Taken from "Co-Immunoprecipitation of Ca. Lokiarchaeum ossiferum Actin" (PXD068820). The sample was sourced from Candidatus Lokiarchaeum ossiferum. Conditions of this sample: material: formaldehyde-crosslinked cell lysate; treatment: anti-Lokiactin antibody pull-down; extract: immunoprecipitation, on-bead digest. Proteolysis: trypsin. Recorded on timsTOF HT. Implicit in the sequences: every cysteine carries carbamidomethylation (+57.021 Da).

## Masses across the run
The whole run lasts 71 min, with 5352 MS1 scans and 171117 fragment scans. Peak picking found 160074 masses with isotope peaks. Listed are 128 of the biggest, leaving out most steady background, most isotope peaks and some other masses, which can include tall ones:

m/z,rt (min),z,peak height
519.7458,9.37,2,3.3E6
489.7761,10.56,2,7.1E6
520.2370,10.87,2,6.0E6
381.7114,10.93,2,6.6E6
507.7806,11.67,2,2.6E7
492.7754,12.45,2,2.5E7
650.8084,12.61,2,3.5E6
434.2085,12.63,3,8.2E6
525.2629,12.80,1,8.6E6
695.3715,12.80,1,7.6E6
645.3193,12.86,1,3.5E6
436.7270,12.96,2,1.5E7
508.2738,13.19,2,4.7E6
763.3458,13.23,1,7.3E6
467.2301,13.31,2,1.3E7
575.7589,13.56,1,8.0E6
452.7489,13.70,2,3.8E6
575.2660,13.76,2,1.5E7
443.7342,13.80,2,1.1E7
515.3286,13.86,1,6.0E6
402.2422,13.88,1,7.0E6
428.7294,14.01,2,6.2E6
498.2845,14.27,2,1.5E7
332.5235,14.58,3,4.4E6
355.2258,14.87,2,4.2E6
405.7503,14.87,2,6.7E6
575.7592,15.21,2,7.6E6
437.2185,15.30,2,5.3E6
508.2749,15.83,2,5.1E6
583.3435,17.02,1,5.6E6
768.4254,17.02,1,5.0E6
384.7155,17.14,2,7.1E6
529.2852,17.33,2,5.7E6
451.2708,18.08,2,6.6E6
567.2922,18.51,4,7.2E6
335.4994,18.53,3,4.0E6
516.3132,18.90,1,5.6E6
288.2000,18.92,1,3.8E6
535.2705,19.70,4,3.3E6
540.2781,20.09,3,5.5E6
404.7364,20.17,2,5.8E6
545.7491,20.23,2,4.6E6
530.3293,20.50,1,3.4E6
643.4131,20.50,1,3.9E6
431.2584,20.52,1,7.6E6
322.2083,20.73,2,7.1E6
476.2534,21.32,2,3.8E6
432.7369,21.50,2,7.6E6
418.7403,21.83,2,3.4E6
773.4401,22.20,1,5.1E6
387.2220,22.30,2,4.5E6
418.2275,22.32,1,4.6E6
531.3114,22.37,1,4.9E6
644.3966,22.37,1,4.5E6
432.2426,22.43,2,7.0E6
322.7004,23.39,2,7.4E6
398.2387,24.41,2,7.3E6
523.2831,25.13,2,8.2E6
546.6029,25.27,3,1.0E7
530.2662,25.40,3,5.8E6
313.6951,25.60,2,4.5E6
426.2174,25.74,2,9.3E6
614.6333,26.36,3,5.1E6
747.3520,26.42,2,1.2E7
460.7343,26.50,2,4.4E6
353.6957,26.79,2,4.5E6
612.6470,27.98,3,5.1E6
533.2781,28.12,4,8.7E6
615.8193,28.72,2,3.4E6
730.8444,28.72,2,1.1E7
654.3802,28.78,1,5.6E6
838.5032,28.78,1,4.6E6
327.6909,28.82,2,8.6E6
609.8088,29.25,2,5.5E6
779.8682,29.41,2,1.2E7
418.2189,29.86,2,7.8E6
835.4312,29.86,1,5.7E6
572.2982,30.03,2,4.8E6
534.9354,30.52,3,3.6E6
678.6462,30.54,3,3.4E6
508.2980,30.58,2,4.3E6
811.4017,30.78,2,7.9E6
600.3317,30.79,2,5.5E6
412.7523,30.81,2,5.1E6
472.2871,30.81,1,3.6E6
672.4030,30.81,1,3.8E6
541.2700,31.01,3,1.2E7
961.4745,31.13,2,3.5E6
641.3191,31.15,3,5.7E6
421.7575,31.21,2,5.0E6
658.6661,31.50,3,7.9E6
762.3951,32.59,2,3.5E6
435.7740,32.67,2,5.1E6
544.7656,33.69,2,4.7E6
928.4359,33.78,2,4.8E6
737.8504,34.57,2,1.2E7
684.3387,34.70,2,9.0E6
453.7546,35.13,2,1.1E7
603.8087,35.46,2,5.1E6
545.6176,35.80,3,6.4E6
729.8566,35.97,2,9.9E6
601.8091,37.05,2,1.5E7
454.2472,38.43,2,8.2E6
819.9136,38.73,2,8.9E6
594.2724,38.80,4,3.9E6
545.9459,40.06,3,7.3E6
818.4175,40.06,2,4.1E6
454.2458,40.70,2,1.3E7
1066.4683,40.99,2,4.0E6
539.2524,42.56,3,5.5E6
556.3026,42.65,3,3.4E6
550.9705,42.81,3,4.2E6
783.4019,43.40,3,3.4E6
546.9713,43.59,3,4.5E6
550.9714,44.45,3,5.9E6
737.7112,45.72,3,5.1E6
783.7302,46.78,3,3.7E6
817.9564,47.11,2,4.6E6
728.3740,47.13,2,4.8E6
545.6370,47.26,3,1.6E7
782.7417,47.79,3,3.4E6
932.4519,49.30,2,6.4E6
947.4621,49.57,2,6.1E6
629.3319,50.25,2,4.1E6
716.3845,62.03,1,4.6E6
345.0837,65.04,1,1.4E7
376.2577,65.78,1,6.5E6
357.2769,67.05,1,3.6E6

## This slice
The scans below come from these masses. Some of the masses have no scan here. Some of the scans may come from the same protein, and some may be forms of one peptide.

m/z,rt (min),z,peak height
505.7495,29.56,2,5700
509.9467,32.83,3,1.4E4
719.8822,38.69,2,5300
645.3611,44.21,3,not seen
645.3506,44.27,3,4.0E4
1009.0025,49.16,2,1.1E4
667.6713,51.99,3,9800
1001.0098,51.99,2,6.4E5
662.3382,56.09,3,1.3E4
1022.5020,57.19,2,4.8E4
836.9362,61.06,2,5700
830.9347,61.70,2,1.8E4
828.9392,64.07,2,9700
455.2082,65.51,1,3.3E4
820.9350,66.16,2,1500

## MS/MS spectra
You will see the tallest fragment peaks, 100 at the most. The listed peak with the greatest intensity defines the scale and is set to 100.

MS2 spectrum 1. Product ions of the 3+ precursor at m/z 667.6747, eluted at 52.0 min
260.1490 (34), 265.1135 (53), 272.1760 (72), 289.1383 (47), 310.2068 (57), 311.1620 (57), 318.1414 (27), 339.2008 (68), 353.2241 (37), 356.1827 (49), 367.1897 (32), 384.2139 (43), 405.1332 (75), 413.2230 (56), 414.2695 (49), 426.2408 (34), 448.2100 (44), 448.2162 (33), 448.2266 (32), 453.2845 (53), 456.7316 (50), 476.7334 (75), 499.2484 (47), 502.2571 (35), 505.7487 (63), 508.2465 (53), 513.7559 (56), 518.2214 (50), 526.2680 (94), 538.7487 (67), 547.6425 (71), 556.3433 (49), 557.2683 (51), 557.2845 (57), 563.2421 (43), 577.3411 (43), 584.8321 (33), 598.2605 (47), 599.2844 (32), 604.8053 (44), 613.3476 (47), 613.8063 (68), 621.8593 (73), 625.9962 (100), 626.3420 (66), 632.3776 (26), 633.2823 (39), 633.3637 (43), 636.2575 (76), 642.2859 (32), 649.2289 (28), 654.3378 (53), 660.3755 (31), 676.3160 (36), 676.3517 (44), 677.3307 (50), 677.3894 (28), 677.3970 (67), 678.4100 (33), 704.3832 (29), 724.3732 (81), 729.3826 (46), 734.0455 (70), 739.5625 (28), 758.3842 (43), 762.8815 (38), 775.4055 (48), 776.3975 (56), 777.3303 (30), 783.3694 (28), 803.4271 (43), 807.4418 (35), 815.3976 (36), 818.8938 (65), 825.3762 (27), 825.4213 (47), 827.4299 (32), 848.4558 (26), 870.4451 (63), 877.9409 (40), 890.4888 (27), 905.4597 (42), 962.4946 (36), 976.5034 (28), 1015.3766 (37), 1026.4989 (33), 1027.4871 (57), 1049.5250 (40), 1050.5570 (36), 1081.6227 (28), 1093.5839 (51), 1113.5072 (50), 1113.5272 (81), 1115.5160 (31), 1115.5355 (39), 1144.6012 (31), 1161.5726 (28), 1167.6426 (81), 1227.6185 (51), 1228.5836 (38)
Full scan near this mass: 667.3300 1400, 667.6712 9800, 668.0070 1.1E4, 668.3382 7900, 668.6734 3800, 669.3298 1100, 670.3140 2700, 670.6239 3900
Leading candidate: DLYGNIVLSGGSTM(+15.99)YPGLK (confidence 0.99)
From: Actin, cytoplasmic 2 (NEF87_003313, A0ABY6HUK8)
Identified fragments: 414.2695 = y4; 448.2162 = y8-NH3++; 456.7316 = y8++; 476.7334 = y9-NH3++; 513.7559 = y10++; 557.2683 = y11++; 563.2421 = b5; 577.3411 = y5; 604.8053 = y12-H2O++; 613.8063 = y12++; 654.3378 = y13-H2O++; 660.3755 = y6-CH4SO; 724.3732 = y6; 758.3842 = b7-NH3; 775.4055 = b7; 825.4213 = y7; 848.4558 = y8-CH4SO; 877.9409 = y17-H2O++; 962.4946 = y10-CH4SO; 1026.4989 = y10; 1049.5250 = y11-CH4SO; 1113.5272 = y11

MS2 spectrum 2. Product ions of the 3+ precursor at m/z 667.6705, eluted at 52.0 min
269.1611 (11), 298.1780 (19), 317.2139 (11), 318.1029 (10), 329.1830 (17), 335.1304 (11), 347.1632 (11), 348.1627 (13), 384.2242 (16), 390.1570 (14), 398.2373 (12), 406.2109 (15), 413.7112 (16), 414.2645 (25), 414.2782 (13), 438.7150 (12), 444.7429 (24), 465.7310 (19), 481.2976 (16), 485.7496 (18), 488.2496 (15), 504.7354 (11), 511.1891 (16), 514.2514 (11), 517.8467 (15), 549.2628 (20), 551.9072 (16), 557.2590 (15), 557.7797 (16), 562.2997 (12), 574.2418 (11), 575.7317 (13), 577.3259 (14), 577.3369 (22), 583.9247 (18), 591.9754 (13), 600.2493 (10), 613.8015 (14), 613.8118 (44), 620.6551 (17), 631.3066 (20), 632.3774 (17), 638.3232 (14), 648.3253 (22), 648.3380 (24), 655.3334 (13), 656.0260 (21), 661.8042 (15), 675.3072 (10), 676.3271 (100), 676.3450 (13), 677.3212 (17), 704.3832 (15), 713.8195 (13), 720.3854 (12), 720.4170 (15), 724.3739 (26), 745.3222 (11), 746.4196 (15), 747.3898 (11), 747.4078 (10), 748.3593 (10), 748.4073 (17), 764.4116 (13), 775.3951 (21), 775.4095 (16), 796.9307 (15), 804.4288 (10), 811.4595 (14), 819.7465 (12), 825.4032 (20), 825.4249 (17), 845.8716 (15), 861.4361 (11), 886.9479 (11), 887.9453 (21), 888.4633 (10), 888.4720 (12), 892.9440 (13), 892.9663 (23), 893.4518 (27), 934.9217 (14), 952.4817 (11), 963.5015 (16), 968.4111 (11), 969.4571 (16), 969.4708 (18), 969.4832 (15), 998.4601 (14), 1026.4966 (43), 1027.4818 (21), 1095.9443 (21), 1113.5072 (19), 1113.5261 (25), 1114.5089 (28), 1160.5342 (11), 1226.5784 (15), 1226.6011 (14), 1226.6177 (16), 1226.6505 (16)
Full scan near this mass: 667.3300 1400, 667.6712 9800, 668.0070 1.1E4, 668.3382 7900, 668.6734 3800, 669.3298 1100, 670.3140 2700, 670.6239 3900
The same precursor as scan 1 and at about the same time. Shared peaks include scan 1's y4, y5, y6, y7, y10, y11, y11++ and y12++.
Leading candidate: DLYGNIVLSGGSTM(+15.99)YPGLK (confidence 0.99)
From: Actin, cytoplasmic 2 (NEF87_003313, A0ABY6HUK8)
Identified fragments: 317.2139 = y3; 384.2242 = int(GNIV); 414.2645 = y4; 504.7354 = y10-H2O++; 557.2590 = y11++; 577.3369 = y5; 613.8118 = y12++; 648.3380 = a6; 676.3271 = b6; 724.3739 = y6; 747.4078 = a7; 775.3951 = b7; 825.4249 = y7; 886.9479 = y17++; 888.4720 = b8; 969.4708 = y9; 1026.4966 = y10; 1113.5261 = y11; 1226.6011 = y12

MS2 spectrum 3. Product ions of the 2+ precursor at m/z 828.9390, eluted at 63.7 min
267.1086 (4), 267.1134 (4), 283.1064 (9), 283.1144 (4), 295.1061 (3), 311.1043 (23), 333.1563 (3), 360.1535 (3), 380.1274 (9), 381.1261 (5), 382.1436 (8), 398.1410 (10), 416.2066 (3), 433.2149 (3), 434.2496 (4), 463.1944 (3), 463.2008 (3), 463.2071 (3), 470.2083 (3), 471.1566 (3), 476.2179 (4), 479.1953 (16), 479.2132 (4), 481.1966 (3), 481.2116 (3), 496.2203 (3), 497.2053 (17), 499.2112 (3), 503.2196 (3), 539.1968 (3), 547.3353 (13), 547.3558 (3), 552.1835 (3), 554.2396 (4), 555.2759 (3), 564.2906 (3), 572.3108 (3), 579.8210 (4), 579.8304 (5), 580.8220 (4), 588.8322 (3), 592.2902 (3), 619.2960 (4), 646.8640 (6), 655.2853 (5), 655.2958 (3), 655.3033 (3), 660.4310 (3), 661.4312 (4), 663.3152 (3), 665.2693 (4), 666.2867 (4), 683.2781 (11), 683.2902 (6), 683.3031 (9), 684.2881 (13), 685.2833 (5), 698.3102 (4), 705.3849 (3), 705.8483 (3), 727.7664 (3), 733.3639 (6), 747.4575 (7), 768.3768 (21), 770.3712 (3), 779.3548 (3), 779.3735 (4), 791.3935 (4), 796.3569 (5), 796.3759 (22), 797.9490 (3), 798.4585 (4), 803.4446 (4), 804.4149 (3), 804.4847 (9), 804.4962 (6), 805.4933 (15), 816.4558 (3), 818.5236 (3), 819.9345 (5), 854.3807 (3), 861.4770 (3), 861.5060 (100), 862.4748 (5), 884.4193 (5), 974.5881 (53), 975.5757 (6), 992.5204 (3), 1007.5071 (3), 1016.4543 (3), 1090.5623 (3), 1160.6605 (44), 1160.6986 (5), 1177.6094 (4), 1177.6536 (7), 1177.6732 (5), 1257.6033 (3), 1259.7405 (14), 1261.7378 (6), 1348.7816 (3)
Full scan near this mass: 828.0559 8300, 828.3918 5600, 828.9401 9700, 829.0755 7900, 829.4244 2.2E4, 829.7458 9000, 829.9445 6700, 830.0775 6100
Leading candidate: M(+15.99)YSVWIGGSILSSLK (confidence 0.99)
From: Actin, cytoplasmic 2 (NEF87_003313, A0ABY6HUK8)
Identified fragments: 283.1144 = a2; 311.1043 = b2; 380.1274 = b3-H2O; 398.1410 = b3; 479.1953 = b4-H2O; 497.2053 = b4; 547.3353 = y5; 655.2958 = a5; 660.4310 = y6; 665.2693 = b5-H2O; 683.2902 = b5; 747.4575 = y7; 768.3768 = a6; 796.3759 = b6; 804.4847 = y8; 819.9345 = parent-H2O++; 861.5060 = y9; 974.5881 = y10; 1160.6605 = y11; 1259.7405 = y12

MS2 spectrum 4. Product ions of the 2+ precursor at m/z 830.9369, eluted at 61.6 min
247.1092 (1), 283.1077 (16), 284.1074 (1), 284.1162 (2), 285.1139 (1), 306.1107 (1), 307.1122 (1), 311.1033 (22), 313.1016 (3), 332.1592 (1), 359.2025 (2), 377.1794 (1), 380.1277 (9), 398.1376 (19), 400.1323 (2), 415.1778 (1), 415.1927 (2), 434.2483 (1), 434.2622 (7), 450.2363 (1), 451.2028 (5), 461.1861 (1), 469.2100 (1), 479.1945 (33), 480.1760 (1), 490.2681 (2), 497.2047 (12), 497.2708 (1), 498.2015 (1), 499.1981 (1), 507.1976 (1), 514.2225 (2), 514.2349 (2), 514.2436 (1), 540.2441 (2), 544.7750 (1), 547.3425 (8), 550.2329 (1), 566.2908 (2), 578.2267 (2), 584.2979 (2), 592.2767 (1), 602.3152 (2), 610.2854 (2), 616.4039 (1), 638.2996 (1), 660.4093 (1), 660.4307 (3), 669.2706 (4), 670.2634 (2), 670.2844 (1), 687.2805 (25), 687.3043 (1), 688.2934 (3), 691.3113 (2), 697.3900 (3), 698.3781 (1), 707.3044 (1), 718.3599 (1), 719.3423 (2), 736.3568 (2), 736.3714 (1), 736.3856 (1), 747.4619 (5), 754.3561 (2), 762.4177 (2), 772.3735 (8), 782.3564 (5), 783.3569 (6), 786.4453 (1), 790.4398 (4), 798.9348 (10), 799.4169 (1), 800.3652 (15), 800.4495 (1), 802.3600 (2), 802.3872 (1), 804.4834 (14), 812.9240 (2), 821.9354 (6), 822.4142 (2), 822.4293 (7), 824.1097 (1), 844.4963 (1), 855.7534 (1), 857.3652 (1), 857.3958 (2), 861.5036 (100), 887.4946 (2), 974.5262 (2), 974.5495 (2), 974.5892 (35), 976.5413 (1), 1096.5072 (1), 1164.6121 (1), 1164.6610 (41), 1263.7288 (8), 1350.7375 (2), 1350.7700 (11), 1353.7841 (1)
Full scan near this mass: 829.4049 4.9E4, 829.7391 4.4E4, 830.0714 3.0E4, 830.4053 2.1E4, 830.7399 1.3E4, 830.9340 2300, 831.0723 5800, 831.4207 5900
Against scan 3, this peptide measures about 4.00 Da heavier. The peaks in common include scan 3's b3, b4, y5, y6, y7, y8, y9 and y10. Shifted by that mass: that scan's b5 to 687.2805, b6 to 800.3652, y11 to 1164.6610, y12 to 1263.7288.
Leading candidate: M(+15.99)YSVW(+3.99)IGGSILSSLK (confidence 0.90)
From: Actin, cytoplasmic 2 (NEF87_003313, A0ABY6HUK8)
Identified fragments: 247.1092 = b2-CH4SO; 283.1077 = a2; 311.1033 = b2; 377.1794 = int(SVW(+3.99)); 380.1277 = b3-H2O; 398.1376 = b3; 434.2622 = y4; 469.2100 = a4; 479.1945 = b4-H2O; 490.2681 = int(SVW(+3.99)I); 497.2047 = b4; 540.2441 = int(YSVW(+3.99)); 547.3425 = y5; 660.4307 = y6; 669.2706 = b5-H2O; 687.2805 = b5; 736.3714 = b6-CH4SO; 747.4619 = y7; 772.3735 = a6; 782.3564 = b6-H2O; 798.9348 = parent-CH4SO++; 800.3652 = b6; 804.4834 = y8; 821.9354 = parent-H2O++; 822.4142 = parent-NH3++; 861.5036 = y9; 974.5892 = y10; 1096.5072 = b10-H2O; 1164.6610 = y11; 1263.7288 = y12; 1350.7700 = y13

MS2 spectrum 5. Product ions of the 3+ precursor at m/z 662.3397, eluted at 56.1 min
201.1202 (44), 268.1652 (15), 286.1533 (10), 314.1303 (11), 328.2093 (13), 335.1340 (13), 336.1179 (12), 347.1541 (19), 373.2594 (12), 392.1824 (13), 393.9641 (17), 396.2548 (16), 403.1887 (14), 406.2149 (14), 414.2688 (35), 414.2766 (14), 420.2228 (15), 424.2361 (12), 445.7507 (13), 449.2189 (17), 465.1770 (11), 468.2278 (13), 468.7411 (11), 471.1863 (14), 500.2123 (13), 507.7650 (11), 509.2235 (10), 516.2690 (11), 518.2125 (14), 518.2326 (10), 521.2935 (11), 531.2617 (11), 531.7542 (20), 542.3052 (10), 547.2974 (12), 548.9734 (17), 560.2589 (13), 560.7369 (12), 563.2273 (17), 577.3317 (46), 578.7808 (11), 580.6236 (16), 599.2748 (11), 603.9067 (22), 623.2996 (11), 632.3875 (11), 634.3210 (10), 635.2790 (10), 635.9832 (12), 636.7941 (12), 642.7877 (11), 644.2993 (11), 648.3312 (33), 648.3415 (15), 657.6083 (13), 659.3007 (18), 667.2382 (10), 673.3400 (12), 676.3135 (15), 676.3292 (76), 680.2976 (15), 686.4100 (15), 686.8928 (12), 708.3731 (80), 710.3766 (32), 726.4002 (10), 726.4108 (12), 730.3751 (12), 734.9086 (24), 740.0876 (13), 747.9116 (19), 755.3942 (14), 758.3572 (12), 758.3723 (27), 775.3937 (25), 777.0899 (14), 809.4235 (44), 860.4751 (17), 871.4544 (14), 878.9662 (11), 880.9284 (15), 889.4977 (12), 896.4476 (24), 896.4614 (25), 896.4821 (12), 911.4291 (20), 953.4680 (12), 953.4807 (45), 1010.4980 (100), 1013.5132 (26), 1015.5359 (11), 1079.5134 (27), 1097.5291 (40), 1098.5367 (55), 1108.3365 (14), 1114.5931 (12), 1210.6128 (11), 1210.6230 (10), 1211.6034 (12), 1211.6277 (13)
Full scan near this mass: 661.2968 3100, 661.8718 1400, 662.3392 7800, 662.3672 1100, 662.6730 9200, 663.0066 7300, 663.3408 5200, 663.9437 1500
Compared with scan 2, this peptide measures about 15.99 Da lighter. Recurring here: that scan's b6, b7, y4 and y5. Shifted by that mass: that scan's y6 to 708.3731, y7 to 809.4235, y9 to 953.4807, y10 to 1010.4980, y11 to 1097.5291.
Leading candidate: DLYGNIVLSGGSTMYPGLK (confidence 0.99)
From: Actin, cytoplasmic 2 (NEF87_003313, A0ABY6HUK8)
Identified fragments: 201.1202 = a2; 268.1652 = int(PGL); 335.1340 = int(YGN); 392.1824 = b3; 414.2688 = y4; 577.3317 = y5; 648.3312 = a6; 659.3007 = b6-NH3; 676.3292 = b6; 708.3731 = y6; 758.3723 = b7-NH3; 775.3937 = b7; 809.4235 = y7; 871.4544 = b8-NH3; 896.4614 = y8; 953.4807 = y9; 1010.4980 = y10; 1079.5134 = y11-H2O; 1097.5291 = y11; 1098.5367 = y11 isotope; 1210.6128 = y12

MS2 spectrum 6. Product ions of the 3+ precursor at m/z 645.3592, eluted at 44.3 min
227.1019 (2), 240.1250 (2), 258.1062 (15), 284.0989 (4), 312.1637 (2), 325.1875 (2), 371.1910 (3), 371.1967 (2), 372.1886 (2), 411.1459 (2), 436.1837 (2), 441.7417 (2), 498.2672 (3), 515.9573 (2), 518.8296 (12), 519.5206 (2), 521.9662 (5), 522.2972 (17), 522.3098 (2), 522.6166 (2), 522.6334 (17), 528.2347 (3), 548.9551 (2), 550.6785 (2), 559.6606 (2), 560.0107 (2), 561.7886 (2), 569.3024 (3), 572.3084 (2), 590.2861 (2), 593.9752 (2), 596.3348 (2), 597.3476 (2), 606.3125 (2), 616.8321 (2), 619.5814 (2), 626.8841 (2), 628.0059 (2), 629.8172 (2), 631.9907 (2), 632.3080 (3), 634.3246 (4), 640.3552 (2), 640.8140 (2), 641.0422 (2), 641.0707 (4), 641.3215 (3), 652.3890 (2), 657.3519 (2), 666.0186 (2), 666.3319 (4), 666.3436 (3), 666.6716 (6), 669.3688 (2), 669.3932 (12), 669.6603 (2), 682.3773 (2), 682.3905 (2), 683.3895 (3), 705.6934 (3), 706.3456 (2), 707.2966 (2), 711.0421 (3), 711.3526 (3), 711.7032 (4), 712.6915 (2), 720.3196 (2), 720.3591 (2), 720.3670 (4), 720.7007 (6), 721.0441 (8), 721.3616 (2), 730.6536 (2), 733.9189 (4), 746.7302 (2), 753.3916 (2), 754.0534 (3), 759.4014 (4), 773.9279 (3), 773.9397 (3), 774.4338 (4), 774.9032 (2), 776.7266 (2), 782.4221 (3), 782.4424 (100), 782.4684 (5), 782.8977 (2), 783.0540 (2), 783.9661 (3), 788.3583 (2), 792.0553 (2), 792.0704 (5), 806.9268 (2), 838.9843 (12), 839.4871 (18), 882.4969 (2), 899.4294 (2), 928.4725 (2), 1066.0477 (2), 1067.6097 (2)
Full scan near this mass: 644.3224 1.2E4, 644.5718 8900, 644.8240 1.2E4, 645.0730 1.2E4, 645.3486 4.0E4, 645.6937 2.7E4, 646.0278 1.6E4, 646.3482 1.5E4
Leading candidate: EQIPESVDVK(+14.02)IIAPPER (confidence 0.85)
From: Actin, cytoplasmic 2 (NEF87_003313, A0ABY6HUK8)
Identified fragments: 258.1062 = b2; 371.1910 = b3; 498.2672 = y4; 518.8296 = y9++; 521.9662 = y14+++; 559.6606 = y15+++; 561.7886 = b10-NH3++; 569.3024 = y5; 669.3932 = y12++; 682.3905 = y6; 683.3895 = b12++; 733.9189 = y13++; 773.9279 = y14-NH3++; 774.4338 = y14-NH3++ isotope; 782.4424 = y14++; 838.9843 = y15++; 839.4871 = y15++ isotope

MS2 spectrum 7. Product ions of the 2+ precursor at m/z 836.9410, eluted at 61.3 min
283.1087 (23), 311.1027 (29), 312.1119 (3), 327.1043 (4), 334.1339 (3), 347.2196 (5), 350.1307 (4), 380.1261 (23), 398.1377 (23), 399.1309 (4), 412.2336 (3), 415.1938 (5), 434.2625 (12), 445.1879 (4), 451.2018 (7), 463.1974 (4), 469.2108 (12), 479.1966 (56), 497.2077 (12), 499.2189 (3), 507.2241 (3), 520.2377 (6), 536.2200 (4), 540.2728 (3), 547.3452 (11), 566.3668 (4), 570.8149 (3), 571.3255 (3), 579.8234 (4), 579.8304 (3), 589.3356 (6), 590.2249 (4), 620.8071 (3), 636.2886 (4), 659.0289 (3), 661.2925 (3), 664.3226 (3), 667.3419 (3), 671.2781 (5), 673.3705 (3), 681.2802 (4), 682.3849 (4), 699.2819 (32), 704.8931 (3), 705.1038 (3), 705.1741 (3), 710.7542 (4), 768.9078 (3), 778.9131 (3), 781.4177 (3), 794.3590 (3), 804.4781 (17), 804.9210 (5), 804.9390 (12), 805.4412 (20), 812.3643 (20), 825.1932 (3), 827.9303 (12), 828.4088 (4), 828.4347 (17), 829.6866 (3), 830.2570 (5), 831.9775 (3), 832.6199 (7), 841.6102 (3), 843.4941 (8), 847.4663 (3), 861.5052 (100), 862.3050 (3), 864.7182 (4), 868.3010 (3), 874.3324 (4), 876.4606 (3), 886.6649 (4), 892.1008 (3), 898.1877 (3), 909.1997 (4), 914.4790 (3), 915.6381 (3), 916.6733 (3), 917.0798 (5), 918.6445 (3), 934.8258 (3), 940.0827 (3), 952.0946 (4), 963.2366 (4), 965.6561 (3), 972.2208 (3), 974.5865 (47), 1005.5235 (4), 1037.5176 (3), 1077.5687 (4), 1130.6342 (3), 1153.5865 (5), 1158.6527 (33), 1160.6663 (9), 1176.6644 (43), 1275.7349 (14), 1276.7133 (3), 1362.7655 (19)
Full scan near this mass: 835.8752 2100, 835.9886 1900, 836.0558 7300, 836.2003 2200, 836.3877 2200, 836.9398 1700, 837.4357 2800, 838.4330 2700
Against scan 3, this peptide measures about 16.00 Da heavier. The peaks in common include that scan's b2, b3, b4, y5, y8, y9 and y10. Moved by the same mass: that scan's b5 to 699.2819, b6 to 812.3643, y11 to 1176.6644, y12 to 1275.7349.
Leading candidate: M(+15.99)YSVW(+15.99)IGGSILSSLK (confidence 0.90)
From: Actin, cytoplasmic 2 (NEF87_003313, A0ABY6HUK8)
Identified fragments: 283.1087 = a2; 311.1027 = b2; 380.1261 = b3-H2O; 398.1377 = b3; 434.2625 = y4; 469.2108 = a4; 479.1966 = b4-H2O; 497.2077 = b4; 547.3452 = y5; 579.8304 = y11-H2O++; 673.3705 = y13-NH3++; 699.2819 = b5; 794.3590 = b6-H2O; 804.4781 = y8; 804.9390 = parent-CH4SO++; 805.4412 = parent-CH4SO++ isotope; 812.3643 = b6; 827.9303 = parent-H2O++; 828.4347 = parent-H2O++ isotope; 843.4941 = y9-H2O; 861.5052 = y9; 974.5865 = y10; 1158.6527 = y11-H2O; 1176.6644 = y11; 1275.7349 = y12; 1362.7655 = y13

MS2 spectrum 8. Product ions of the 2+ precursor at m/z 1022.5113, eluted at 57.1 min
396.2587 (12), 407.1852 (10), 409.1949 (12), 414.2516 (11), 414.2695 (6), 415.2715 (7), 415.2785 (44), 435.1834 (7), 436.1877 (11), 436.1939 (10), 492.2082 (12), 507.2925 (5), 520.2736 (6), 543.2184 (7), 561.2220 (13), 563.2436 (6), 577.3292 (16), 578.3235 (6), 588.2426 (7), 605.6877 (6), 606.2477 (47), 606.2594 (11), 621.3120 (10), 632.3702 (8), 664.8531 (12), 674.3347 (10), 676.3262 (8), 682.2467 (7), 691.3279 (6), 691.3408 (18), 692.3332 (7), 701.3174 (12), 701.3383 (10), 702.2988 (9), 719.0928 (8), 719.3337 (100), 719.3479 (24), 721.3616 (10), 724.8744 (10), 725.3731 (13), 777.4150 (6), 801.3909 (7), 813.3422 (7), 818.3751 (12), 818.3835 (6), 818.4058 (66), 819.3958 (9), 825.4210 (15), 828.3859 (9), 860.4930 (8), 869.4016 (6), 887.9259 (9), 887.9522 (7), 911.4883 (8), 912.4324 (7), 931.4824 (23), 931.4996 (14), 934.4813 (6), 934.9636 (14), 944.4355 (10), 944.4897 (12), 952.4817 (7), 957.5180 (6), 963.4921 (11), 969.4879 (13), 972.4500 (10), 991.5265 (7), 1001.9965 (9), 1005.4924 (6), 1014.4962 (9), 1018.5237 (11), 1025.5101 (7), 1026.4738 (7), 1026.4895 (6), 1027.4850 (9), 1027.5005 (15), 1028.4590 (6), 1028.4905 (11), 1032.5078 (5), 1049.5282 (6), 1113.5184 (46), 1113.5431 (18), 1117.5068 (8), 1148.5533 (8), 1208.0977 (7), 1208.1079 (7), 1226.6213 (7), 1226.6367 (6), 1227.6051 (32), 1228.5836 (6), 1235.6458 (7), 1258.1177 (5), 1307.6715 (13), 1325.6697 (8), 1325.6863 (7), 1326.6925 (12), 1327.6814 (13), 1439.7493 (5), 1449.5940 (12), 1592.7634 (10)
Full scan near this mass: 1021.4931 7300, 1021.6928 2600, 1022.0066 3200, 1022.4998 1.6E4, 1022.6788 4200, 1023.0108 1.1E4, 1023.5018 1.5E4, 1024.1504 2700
Against scan 1, this peptide measures about 43.01 Da heavier. Recurring here: that scan's y4, y5, y7, y10 and y11. Moved by the same mass: scan 1's b5 to 606.2477, b7 to 818.4058.
Leading candidate: (+43.01)-DLYGNIVLSGGSTM(+15.99)YPGLK (confidence 0.90)
From: Actin, cytoplasmic 2 (NEF87_003313, A0ABY6HUK8)
Identified fragments: 396.2587 = y4-H2O; 407.1852 = a3; 414.2695 = y4; 435.1834 = b3; 492.2082 = b4; 577.3292 = y5; 588.2426 = b5-H2O; 606.2477 = b5; 691.3408 = a6; 701.3174 = b6-H2O; 702.2988 = b6-NH3; 719.3337 = b6; 801.3909 = b7-NH3; 818.4058 = b7; 825.4210 = y7; 912.4324 = y8; 931.4824 = b8; 934.4813 = y18-H2O++; 934.9636 = y18-NH3++; 969.4879 = y9; 1018.5237 = b9; 1026.4895 = y10; 1049.5282 = y11-CH4SO; 1113.5184 = y11; 1226.6213 = y12; 1307.6715 = y13-H2O; 1325.6697 = y13

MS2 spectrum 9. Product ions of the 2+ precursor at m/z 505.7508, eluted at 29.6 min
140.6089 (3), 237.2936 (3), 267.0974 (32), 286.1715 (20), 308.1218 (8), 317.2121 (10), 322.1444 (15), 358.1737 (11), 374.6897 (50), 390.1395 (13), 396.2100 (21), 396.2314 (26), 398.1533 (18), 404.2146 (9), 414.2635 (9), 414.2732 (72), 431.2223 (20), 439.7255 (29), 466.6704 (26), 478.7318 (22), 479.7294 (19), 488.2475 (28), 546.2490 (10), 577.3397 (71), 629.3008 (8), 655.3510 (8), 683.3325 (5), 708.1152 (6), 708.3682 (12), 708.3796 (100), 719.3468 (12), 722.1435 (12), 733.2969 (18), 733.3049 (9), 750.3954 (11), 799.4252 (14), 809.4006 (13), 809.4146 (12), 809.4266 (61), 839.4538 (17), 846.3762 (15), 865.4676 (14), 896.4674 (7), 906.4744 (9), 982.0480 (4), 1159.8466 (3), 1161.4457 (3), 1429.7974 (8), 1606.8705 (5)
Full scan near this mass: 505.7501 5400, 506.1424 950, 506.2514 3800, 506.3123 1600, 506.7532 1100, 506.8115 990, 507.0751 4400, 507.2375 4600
Relative to scan 5, the neutral mass is about 974.51 Da lighter. Recurring here: scan 5's y4, y5, y6, y7 and y8.
Leading candidate: GGSTMYPGLK (confidence 0.99)
From: Actin, cytoplasmic 2 (NEF87_003313, A0ABY6HUK8)
Identified fragments: 396.2100 = y7-H2O++; 414.2732 = y4; 439.7255 = y8-H2O++; 577.3397 = y5; 708.3796 = y6; 733.2969 = b8-H2O; 809.4266 = y7; 846.3762 = b9-H2O; 896.4674 = y8

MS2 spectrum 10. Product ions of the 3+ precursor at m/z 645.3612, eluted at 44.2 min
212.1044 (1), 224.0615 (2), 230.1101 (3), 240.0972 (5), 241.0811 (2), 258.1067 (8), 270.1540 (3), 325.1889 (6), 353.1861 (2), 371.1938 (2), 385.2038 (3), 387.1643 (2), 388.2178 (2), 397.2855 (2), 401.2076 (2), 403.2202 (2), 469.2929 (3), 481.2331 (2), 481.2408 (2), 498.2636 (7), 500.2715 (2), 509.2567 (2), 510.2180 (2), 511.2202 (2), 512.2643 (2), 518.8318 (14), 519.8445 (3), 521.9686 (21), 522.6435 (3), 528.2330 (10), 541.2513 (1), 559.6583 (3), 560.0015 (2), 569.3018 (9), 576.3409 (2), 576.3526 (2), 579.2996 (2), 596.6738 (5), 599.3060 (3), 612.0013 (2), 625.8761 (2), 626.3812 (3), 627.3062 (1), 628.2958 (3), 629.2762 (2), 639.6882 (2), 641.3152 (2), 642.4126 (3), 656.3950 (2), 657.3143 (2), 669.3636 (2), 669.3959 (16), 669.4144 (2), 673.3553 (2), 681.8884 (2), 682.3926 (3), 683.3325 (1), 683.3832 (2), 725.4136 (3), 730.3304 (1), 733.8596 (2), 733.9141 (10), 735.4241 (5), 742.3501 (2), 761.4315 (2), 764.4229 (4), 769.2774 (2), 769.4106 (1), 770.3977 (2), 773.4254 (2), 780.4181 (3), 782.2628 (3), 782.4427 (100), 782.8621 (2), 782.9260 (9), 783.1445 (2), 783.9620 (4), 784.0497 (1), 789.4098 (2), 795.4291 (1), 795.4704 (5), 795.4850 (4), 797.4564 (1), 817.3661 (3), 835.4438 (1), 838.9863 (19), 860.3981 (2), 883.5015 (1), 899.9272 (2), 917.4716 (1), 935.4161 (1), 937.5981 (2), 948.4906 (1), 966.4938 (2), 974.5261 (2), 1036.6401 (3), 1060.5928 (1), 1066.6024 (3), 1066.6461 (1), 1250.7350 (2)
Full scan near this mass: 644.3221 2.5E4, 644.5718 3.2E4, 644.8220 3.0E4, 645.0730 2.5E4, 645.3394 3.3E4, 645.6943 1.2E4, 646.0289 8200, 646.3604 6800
The same precursor as scan 6 and at about the same time. Recurring here: scan 6's y5, y6, y9++, y12++, y13++, y14++, y15++ and y15+++.
Leading candidate: EQIPESVDVK(+14.02)IIAPPER (confidence 0.90)
From: Actin, cytoplasmic 2 (NEF87_003313, A0ABY6HUK8)
Identified fragments: 230.1101 = a2; 240.0972 = b2-H2O; 241.0811 = b2-NH3; 258.1067 = b2; 353.1861 = b3-H2O; 371.1938 = b3; 401.2076 = y3; 469.2929 = y8++; 481.2408 = y4-NH3; 498.2636 = y4; 518.8318 = y9++; 559.6583 = y15+++; 569.3018 = y5; 576.3409 = y10++; 625.8761 = y11++; 626.3812 = y11++ isotope; 639.6882 = parent-NH3+++; 669.3959 = y12++; 682.3926 = y6; 683.3832 = b12++; 725.4136 = y13-NH3++; 733.9141 = y13++; 773.4254 = y14-H2O++; 782.4427 = y14++; 795.4704 = y7; 838.9863 = y15++; 937.5981 = y8; 1036.6401 = y9; 1250.7350 = y11

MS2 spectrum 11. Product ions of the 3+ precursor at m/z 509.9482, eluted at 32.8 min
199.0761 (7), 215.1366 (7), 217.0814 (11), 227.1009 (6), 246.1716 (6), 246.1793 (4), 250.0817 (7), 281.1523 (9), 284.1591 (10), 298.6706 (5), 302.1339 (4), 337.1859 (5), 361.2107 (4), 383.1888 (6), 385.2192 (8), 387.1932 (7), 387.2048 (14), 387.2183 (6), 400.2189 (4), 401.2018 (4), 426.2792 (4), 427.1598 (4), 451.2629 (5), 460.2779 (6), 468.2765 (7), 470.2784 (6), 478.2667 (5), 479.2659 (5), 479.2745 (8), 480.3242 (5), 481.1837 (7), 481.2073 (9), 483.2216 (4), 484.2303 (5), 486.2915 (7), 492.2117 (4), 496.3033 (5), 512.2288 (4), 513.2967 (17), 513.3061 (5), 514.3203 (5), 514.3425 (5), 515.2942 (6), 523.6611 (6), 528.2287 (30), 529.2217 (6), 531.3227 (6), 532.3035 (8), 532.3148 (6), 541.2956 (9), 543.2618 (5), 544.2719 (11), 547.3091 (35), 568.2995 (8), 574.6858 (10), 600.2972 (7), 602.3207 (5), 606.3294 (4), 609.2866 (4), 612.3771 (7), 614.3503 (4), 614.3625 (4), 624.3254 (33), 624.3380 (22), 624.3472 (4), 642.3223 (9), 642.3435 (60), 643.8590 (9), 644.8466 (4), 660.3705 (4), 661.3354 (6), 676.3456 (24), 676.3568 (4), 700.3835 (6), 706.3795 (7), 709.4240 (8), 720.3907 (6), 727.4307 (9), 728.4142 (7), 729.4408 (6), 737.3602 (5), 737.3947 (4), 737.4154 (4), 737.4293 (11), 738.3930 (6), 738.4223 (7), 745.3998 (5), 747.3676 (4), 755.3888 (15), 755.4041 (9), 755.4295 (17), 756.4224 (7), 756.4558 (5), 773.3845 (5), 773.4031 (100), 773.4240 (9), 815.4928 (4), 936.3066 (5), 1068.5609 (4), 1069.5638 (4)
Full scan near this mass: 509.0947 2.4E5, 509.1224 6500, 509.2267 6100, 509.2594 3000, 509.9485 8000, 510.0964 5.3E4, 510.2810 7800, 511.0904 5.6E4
Leading candidate: EIK(+14.02)EQIPESVDVK (confidence 0.40); E(+14.02)IKEQIPESVDVK (confidence 0.25); EIKE(+14.02)QIPESVDVK (confidence 0.25)
The fragments leave the site open.
From: Actin, cytoplasmic 2 (NEF87_003313, A0ABY6HUK8)
Identified fragments for the leading candidate: 215.1366 = a2; 246.1793 = y2; 302.1339 = int(SVD); 361.2107 = y3; 387.2048 = y7++; 400.2189 = int(K(+14.02)EQ); 401.2018 = int(SVDV); 460.2779 = y4; 513.3061 = int(IK(+14.02)EQ); 528.2287 = int(PESVD); 547.3091 = y5; 614.3503 = a5; 624.3380 = b5-H2O; 642.3435 = b5; 676.3568 = y6; 727.4307 = a6; 737.4154 = b6-H2O; 738.3930 = b6-NH3; 755.3888 = y7-H2O; 755.4295 = b6; 773.4031 = y7; 1068.5609 = b9; 1069.5638 = b9 isotope

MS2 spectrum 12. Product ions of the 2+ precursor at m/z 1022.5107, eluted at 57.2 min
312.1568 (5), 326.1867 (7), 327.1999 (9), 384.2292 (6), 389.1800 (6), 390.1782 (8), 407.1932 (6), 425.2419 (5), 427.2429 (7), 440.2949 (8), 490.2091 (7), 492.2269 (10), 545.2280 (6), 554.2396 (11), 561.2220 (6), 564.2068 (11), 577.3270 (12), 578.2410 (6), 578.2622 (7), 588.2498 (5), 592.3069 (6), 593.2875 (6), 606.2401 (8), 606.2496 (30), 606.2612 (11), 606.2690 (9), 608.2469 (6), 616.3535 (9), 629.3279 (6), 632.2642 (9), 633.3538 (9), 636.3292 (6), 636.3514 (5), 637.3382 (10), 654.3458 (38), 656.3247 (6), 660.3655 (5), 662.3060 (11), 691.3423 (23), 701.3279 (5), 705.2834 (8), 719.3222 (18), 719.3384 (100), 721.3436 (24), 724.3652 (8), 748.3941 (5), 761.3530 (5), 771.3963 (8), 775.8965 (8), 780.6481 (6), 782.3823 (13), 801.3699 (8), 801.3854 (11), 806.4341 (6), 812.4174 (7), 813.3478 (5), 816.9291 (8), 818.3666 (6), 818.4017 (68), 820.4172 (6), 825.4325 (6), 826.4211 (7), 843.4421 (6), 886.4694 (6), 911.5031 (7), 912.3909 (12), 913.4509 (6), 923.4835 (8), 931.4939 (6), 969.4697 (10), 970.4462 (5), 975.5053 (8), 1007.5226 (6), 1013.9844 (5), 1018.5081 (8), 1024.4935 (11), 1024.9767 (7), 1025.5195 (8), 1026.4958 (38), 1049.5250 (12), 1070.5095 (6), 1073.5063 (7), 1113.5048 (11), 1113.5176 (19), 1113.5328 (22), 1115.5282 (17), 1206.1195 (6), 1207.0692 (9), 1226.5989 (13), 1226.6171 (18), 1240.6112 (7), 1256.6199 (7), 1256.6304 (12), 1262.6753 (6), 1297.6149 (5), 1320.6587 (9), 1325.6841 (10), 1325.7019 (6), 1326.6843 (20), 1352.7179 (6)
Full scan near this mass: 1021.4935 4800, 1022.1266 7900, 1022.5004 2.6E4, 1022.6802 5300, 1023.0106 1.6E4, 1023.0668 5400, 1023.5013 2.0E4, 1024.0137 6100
The same precursor as scan 8 and at about the same time. The peaks in common include that scan's b9, y5, y7, y9, y10, y11, y12 and y13.
Leading candidate: (+43.01)-DLYGNIVLSGGSTM(+15.99)YPGLK (confidence 0.75); (+43.01)-DLYGNIVLSGGSTMYP(+15.99)GLK (confidence 0.10)
The fragments leave the site open.
From: Actin, cytoplasmic 2 (NEF87_003313, A0ABY6HUK8)
Identified fragments for the leading candidate: 407.1932 = a3; 577.3270 = y5; 588.2498 = b5-H2O; 606.2496 = b5; 654.3458 = y13-H2O++; 691.3423 = a6; 701.3279 = b6-H2O; 719.3384 = b6; 724.3652 = y6; 801.3854 = b7-NH3; 818.4017 = b7; 825.4325 = y7; 931.4939 = b8; 969.4697 = y9; 1013.9844 = parent-NH3++; 1018.5081 = b9; 1026.4958 = y10; 1049.5250 = y11-CH4SO; 1113.5176 = y11; 1115.5282 = b11-NH3; 1226.6171 = y12; 1320.6587 = b13; 1325.6841 = y13

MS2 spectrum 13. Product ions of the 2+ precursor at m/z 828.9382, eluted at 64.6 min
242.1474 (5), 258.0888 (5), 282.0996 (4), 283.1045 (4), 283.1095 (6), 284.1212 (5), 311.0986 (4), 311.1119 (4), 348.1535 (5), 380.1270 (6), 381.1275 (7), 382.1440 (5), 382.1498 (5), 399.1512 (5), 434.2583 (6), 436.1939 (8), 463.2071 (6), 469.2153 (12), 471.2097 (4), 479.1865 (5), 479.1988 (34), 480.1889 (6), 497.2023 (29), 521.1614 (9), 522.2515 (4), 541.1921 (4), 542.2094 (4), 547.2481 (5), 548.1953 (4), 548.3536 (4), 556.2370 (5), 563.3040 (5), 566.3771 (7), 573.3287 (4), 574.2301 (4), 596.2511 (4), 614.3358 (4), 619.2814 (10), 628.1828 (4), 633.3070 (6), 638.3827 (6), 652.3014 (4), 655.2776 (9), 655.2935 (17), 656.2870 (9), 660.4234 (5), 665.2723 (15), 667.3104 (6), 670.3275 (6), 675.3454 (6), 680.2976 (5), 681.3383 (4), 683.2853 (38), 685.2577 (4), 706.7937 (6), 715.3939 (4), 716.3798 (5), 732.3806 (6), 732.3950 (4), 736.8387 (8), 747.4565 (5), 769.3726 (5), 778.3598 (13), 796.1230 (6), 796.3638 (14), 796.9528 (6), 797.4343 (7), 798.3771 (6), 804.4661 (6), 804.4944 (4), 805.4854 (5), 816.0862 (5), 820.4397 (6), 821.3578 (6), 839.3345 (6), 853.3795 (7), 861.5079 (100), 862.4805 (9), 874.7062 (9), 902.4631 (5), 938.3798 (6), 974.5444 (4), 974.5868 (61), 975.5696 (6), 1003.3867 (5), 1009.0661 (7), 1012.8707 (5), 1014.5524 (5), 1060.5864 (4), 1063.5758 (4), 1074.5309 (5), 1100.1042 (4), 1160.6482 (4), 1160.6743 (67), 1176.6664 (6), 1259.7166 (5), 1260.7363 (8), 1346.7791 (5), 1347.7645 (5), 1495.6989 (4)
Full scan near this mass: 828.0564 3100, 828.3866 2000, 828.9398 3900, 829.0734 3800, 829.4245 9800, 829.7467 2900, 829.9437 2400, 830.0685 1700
Same precursor as scan 3. The peaks in common include that scan's b6, y6, y7, y8, y9, y10, y11 and y12.
Leading candidate: M(+15.99)YSVWIGGSILSSLK (confidence 0.99)
From: Actin, cytoplasmic 2 (NEF87_003313, A0ABY6HUK8)
Identified fragments: 283.1095 = a2; 311.1119 = b2; 380.1270 = b3-H2O; 434.2583 = y4; 479.1988 = b4-H2O; 497.2023 = b4; 619.2814 = b5-CH4SO; 660.4234 = y6; 665.2723 = b5-H2O; 683.2853 = b5; 747.4565 = y7; 778.3598 = b6-H2O; 796.3638 = b6; 804.4944 = y8; 820.4397 = parent-NH3++; 853.3795 = b7; 861.5079 = y9; 974.5868 = y10; 1160.6743 = y11; 1259.7166 = y12; 1346.7791 = y13

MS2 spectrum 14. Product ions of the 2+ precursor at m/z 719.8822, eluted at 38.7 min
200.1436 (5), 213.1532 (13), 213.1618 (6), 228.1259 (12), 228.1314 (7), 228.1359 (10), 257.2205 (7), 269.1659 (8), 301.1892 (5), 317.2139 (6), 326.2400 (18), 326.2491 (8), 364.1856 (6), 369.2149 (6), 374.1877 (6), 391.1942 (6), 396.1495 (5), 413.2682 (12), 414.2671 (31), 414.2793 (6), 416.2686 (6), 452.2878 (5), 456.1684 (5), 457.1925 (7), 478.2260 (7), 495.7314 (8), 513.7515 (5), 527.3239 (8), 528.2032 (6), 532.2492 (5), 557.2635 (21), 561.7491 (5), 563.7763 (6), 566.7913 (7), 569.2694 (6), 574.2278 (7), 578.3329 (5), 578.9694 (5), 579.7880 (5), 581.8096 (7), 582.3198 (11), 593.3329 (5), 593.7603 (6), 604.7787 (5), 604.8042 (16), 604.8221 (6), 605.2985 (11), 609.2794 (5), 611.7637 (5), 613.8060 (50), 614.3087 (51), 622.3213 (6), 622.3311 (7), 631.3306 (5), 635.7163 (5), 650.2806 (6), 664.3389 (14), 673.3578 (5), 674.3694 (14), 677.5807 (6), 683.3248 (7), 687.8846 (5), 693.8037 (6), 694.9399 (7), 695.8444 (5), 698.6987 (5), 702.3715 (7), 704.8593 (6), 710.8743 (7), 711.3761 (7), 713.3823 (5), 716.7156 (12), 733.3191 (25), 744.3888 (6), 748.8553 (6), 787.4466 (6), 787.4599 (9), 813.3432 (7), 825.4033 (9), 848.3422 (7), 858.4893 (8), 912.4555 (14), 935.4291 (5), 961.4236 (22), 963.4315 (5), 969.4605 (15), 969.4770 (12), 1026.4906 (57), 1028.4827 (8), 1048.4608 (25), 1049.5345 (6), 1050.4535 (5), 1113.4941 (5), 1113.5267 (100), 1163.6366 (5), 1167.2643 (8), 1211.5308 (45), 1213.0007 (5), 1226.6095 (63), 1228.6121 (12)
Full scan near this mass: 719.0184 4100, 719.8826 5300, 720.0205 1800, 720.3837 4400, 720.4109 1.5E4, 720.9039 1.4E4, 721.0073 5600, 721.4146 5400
Compared with scan 2, this peptide measures about 562.24 Da lighter. Shared peaks include that scan's y3, y4, y9, y10, y11, y11++, y12 and y12++. Shifted by that mass: that scan's b7 to 213.1618 (b2 here), b8 to 326.2400 (b3 here).
Leading candidate: IVLSGGSTM(+15.99)YPGLK (confidence 0.85); IVLSGGSTMYP(+15.99)GLK (confidence 0.10)
The fragments leave the site open.
From: Actin, cytoplasmic 2 (NEF87_003313, A0ABY6HUK8)
Identified fragments for the leading candidate: 213.1618 = b2; 317.2139 = y3; 326.2400 = b3; 413.2682 = b4; 414.2671 = y4; 452.2878 = b5-H2O; 513.7515 = y10++; 527.3239 = b6; 557.2635 = y11++; 581.8096 = y12-CH4SO++; 604.8042 = y12-H2O++; 605.2985 = y12-NH3++; 613.8060 = y12++; 614.3087 = y12++ isotope; 687.8846 = parent-CH4SO++; 710.8743 = parent-H2O++; 711.3761 = parent-NH3++; 825.4033 = y7; 912.4555 = y8; 969.4770 = y9; 1026.4906 = y10; 1113.5267 = y11; 1226.6095 = y12

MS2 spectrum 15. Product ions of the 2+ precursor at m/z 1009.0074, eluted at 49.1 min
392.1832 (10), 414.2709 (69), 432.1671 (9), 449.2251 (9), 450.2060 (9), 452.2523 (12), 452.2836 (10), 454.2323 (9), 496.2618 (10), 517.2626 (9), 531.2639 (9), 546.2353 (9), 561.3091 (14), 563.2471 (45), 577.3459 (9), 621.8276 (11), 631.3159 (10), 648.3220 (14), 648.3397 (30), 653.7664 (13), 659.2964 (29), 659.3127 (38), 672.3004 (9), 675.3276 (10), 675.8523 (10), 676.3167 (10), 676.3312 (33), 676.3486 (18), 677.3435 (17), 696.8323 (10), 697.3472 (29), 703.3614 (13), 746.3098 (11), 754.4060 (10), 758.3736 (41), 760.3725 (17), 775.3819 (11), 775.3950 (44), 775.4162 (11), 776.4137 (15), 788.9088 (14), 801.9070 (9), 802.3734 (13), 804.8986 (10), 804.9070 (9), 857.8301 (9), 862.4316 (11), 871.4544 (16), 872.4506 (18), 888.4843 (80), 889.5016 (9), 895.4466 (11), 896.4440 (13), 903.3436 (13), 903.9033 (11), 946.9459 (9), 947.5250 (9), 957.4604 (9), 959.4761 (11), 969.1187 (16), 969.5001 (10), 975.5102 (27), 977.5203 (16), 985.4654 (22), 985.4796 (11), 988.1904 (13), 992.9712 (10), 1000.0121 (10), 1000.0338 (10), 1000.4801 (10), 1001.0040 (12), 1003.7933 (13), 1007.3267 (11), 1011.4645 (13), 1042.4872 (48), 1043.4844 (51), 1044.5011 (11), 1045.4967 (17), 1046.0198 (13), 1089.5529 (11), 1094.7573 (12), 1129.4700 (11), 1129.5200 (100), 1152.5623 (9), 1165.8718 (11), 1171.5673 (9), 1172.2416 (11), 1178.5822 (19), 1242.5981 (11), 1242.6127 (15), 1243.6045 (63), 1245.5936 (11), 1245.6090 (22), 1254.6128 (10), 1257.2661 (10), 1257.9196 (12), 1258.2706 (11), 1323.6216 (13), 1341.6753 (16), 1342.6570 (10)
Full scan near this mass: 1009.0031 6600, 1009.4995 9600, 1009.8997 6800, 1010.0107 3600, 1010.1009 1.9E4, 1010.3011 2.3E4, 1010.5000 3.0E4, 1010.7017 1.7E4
Against scan 5, this peptide measures about 32.00 Da heavier. Shared peaks include scan 5's b3, b6, b7 and y4. Shifted by that mass: that scan's y9 to 985.4654, y10 to 1042.4872, y11 to 1129.5200, y12 to 1242.5981.
Leading candidate: DLYGNIVLSGGSTM(+31.99)YPGLK (confidence 0.85)
From: Actin, cytoplasmic 2 (NEF87_003313, A0ABY6HUK8)
Identified fragments: 392.1832 = b3; 414.2709 = y4; 563.2471 = b5; 648.3397 = a6; 659.2964 = b6-NH3; 676.3312 = b6; 758.3736 = b7-NH3; 775.3950 = b7; 804.8986 = y16-NH3++; 871.4544 = b8-NH3; 872.4506 = b8-NH3 isotope; 888.4843 = b8; 947.5250 = a9; 975.5102 = b9; 985.4654 = y9; 1000.4801 = parent-NH3++; 1042.4872 = y10; 1043.4844 = y10 isotope; 1089.5529 = b11; 1129.5200 = y11; 1242.5981 = y12; 1341.6753 = y13

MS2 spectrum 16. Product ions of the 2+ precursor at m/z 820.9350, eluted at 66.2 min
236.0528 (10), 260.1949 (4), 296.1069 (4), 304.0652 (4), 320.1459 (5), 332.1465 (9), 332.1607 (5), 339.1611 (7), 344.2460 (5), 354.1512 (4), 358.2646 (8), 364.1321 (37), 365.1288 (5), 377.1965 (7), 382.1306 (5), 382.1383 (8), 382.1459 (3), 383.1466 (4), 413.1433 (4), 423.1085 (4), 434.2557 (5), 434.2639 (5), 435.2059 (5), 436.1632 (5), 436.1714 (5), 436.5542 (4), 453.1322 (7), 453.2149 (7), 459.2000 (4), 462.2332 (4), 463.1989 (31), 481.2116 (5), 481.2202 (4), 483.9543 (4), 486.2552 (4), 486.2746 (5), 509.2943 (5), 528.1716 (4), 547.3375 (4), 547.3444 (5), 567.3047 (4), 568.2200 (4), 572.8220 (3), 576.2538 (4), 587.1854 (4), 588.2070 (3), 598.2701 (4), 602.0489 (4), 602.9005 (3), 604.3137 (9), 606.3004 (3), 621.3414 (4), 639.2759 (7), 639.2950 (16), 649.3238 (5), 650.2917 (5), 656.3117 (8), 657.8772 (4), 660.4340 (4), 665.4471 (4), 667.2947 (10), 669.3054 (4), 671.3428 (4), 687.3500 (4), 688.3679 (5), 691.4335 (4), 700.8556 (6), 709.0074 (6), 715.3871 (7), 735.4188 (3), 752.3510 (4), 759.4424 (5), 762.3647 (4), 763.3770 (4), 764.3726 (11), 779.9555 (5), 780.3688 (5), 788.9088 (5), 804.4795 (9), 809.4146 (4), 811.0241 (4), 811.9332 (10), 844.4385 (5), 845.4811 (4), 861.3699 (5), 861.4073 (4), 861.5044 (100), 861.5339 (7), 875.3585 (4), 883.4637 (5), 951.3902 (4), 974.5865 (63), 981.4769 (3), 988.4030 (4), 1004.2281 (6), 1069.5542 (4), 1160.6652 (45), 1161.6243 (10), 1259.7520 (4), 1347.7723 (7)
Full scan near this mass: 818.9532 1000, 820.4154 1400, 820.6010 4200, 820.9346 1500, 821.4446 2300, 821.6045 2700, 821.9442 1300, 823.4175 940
Against scan 13, this peptide measures about 16.01 Da lighter. Recurring here: that scan's y4, y6, y8, y9, y10 and y11. Moved by the same mass: scan 13's b5 to 667.2947, b6 to 780.3688.
Leading candidate: MYSVWIGGSILSSLK (confidence 0.99)
From: Actin, cytoplasmic 2 (NEF87_003313, A0ABY6HUK8)
Identified fragments: 260.1949 = y2; 354.1512 = a3; 364.1321 = b3-H2O; 382.1459 = b3; 434.2639 = y4; 453.2149 = a4; 463.1989 = b4-H2O; 481.2116 = b4; 486.2746 = int(SVWI); 547.3444 = y5; 639.2950 = a5; 660.4340 = y6; 667.2947 = b5; 762.3647 = b6-H2O; 780.3688 = b6; 804.4795 = y8; 811.9332 = parent-H2O++; 861.5044 = y9; 974.5865 = y10; 1160.6652 = y11; 1259.7520 = y12

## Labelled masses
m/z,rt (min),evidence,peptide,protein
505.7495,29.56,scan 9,GGSTMYPGLK,"Actin, cytoplasmic 2 (A0ABY6HUK8)"
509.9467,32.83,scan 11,EIK(+14.02)EQIPESVDVK (site uncertain),"Actin, cytoplasmic 2 (A0ABY6HUK8)"
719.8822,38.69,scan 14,IVLSGGSTM(+15.99)YPGLK (site uncertain),"Actin, cytoplasmic 2 (A0ABY6HUK8)"
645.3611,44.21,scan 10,EQIPESVDVK(+14.02)IIAPPER,"Actin, cytoplasmic 2 (A0ABY6HUK8)"
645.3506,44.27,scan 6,EQIPESVDVK(+14.02)IIAPPER,"Actin, cytoplasmic 2 (A0ABY6HUK8)"
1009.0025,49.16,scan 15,DLYGNIVLSGGSTM(+31.99)YPGLK,"Actin, cytoplasmic 2 (A0ABY6HUK8)"
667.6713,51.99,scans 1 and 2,DLYGNIVLSGGSTM(+15.99)YPGLK,"Actin, cytoplasmic 2 (A0ABY6HUK8)"
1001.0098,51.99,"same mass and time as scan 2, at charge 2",DLYGNIVLSGGSTM(+15.99)YPGLK,"Actin, cytoplasmic 2 (A0ABY6HUK8)"
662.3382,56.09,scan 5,DLYGNIVLSGGSTMYPGLK,"Actin, cytoplasmic 2 (A0ABY6HUK8)"
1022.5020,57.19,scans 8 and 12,(+43.01)-DLYGNIVLSGGSTM(+15.99)YPGLK,"Actin, cytoplasmic 2 (A0ABY6HUK8)"
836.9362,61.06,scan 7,M(+15.99)YSVW(+15.99)IGGSILSSLK,"Actin, cytoplasmic 2 (A0ABY6HUK8)"
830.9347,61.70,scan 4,M(+15.99)YSVW(+3.99)IGGSILSSLK,"Actin, cytoplasmic 2 (A0ABY6HUK8)"
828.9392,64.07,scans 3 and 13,M(+15.99)YSVWIGGSILSSLK,"Actin, cytoplasmic 2 (A0ABY6HUK8)"
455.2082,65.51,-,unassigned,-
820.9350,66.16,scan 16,MYSVWIGGSILSSLK,"Actin, cytoplasmic 2 (A0ABY6HUK8)"

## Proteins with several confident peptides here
- Scans 1, 2, 3, 4, 5, 6, 7, 8, 9, 10, 11, 12, 13, 14, 15 and 16: 6 peptides of Actin, cytoplasmic 2 (NEF87_003313, A0ABY6HUK8). These scans cover residues 295-313 and 319-353 of its 377 residues.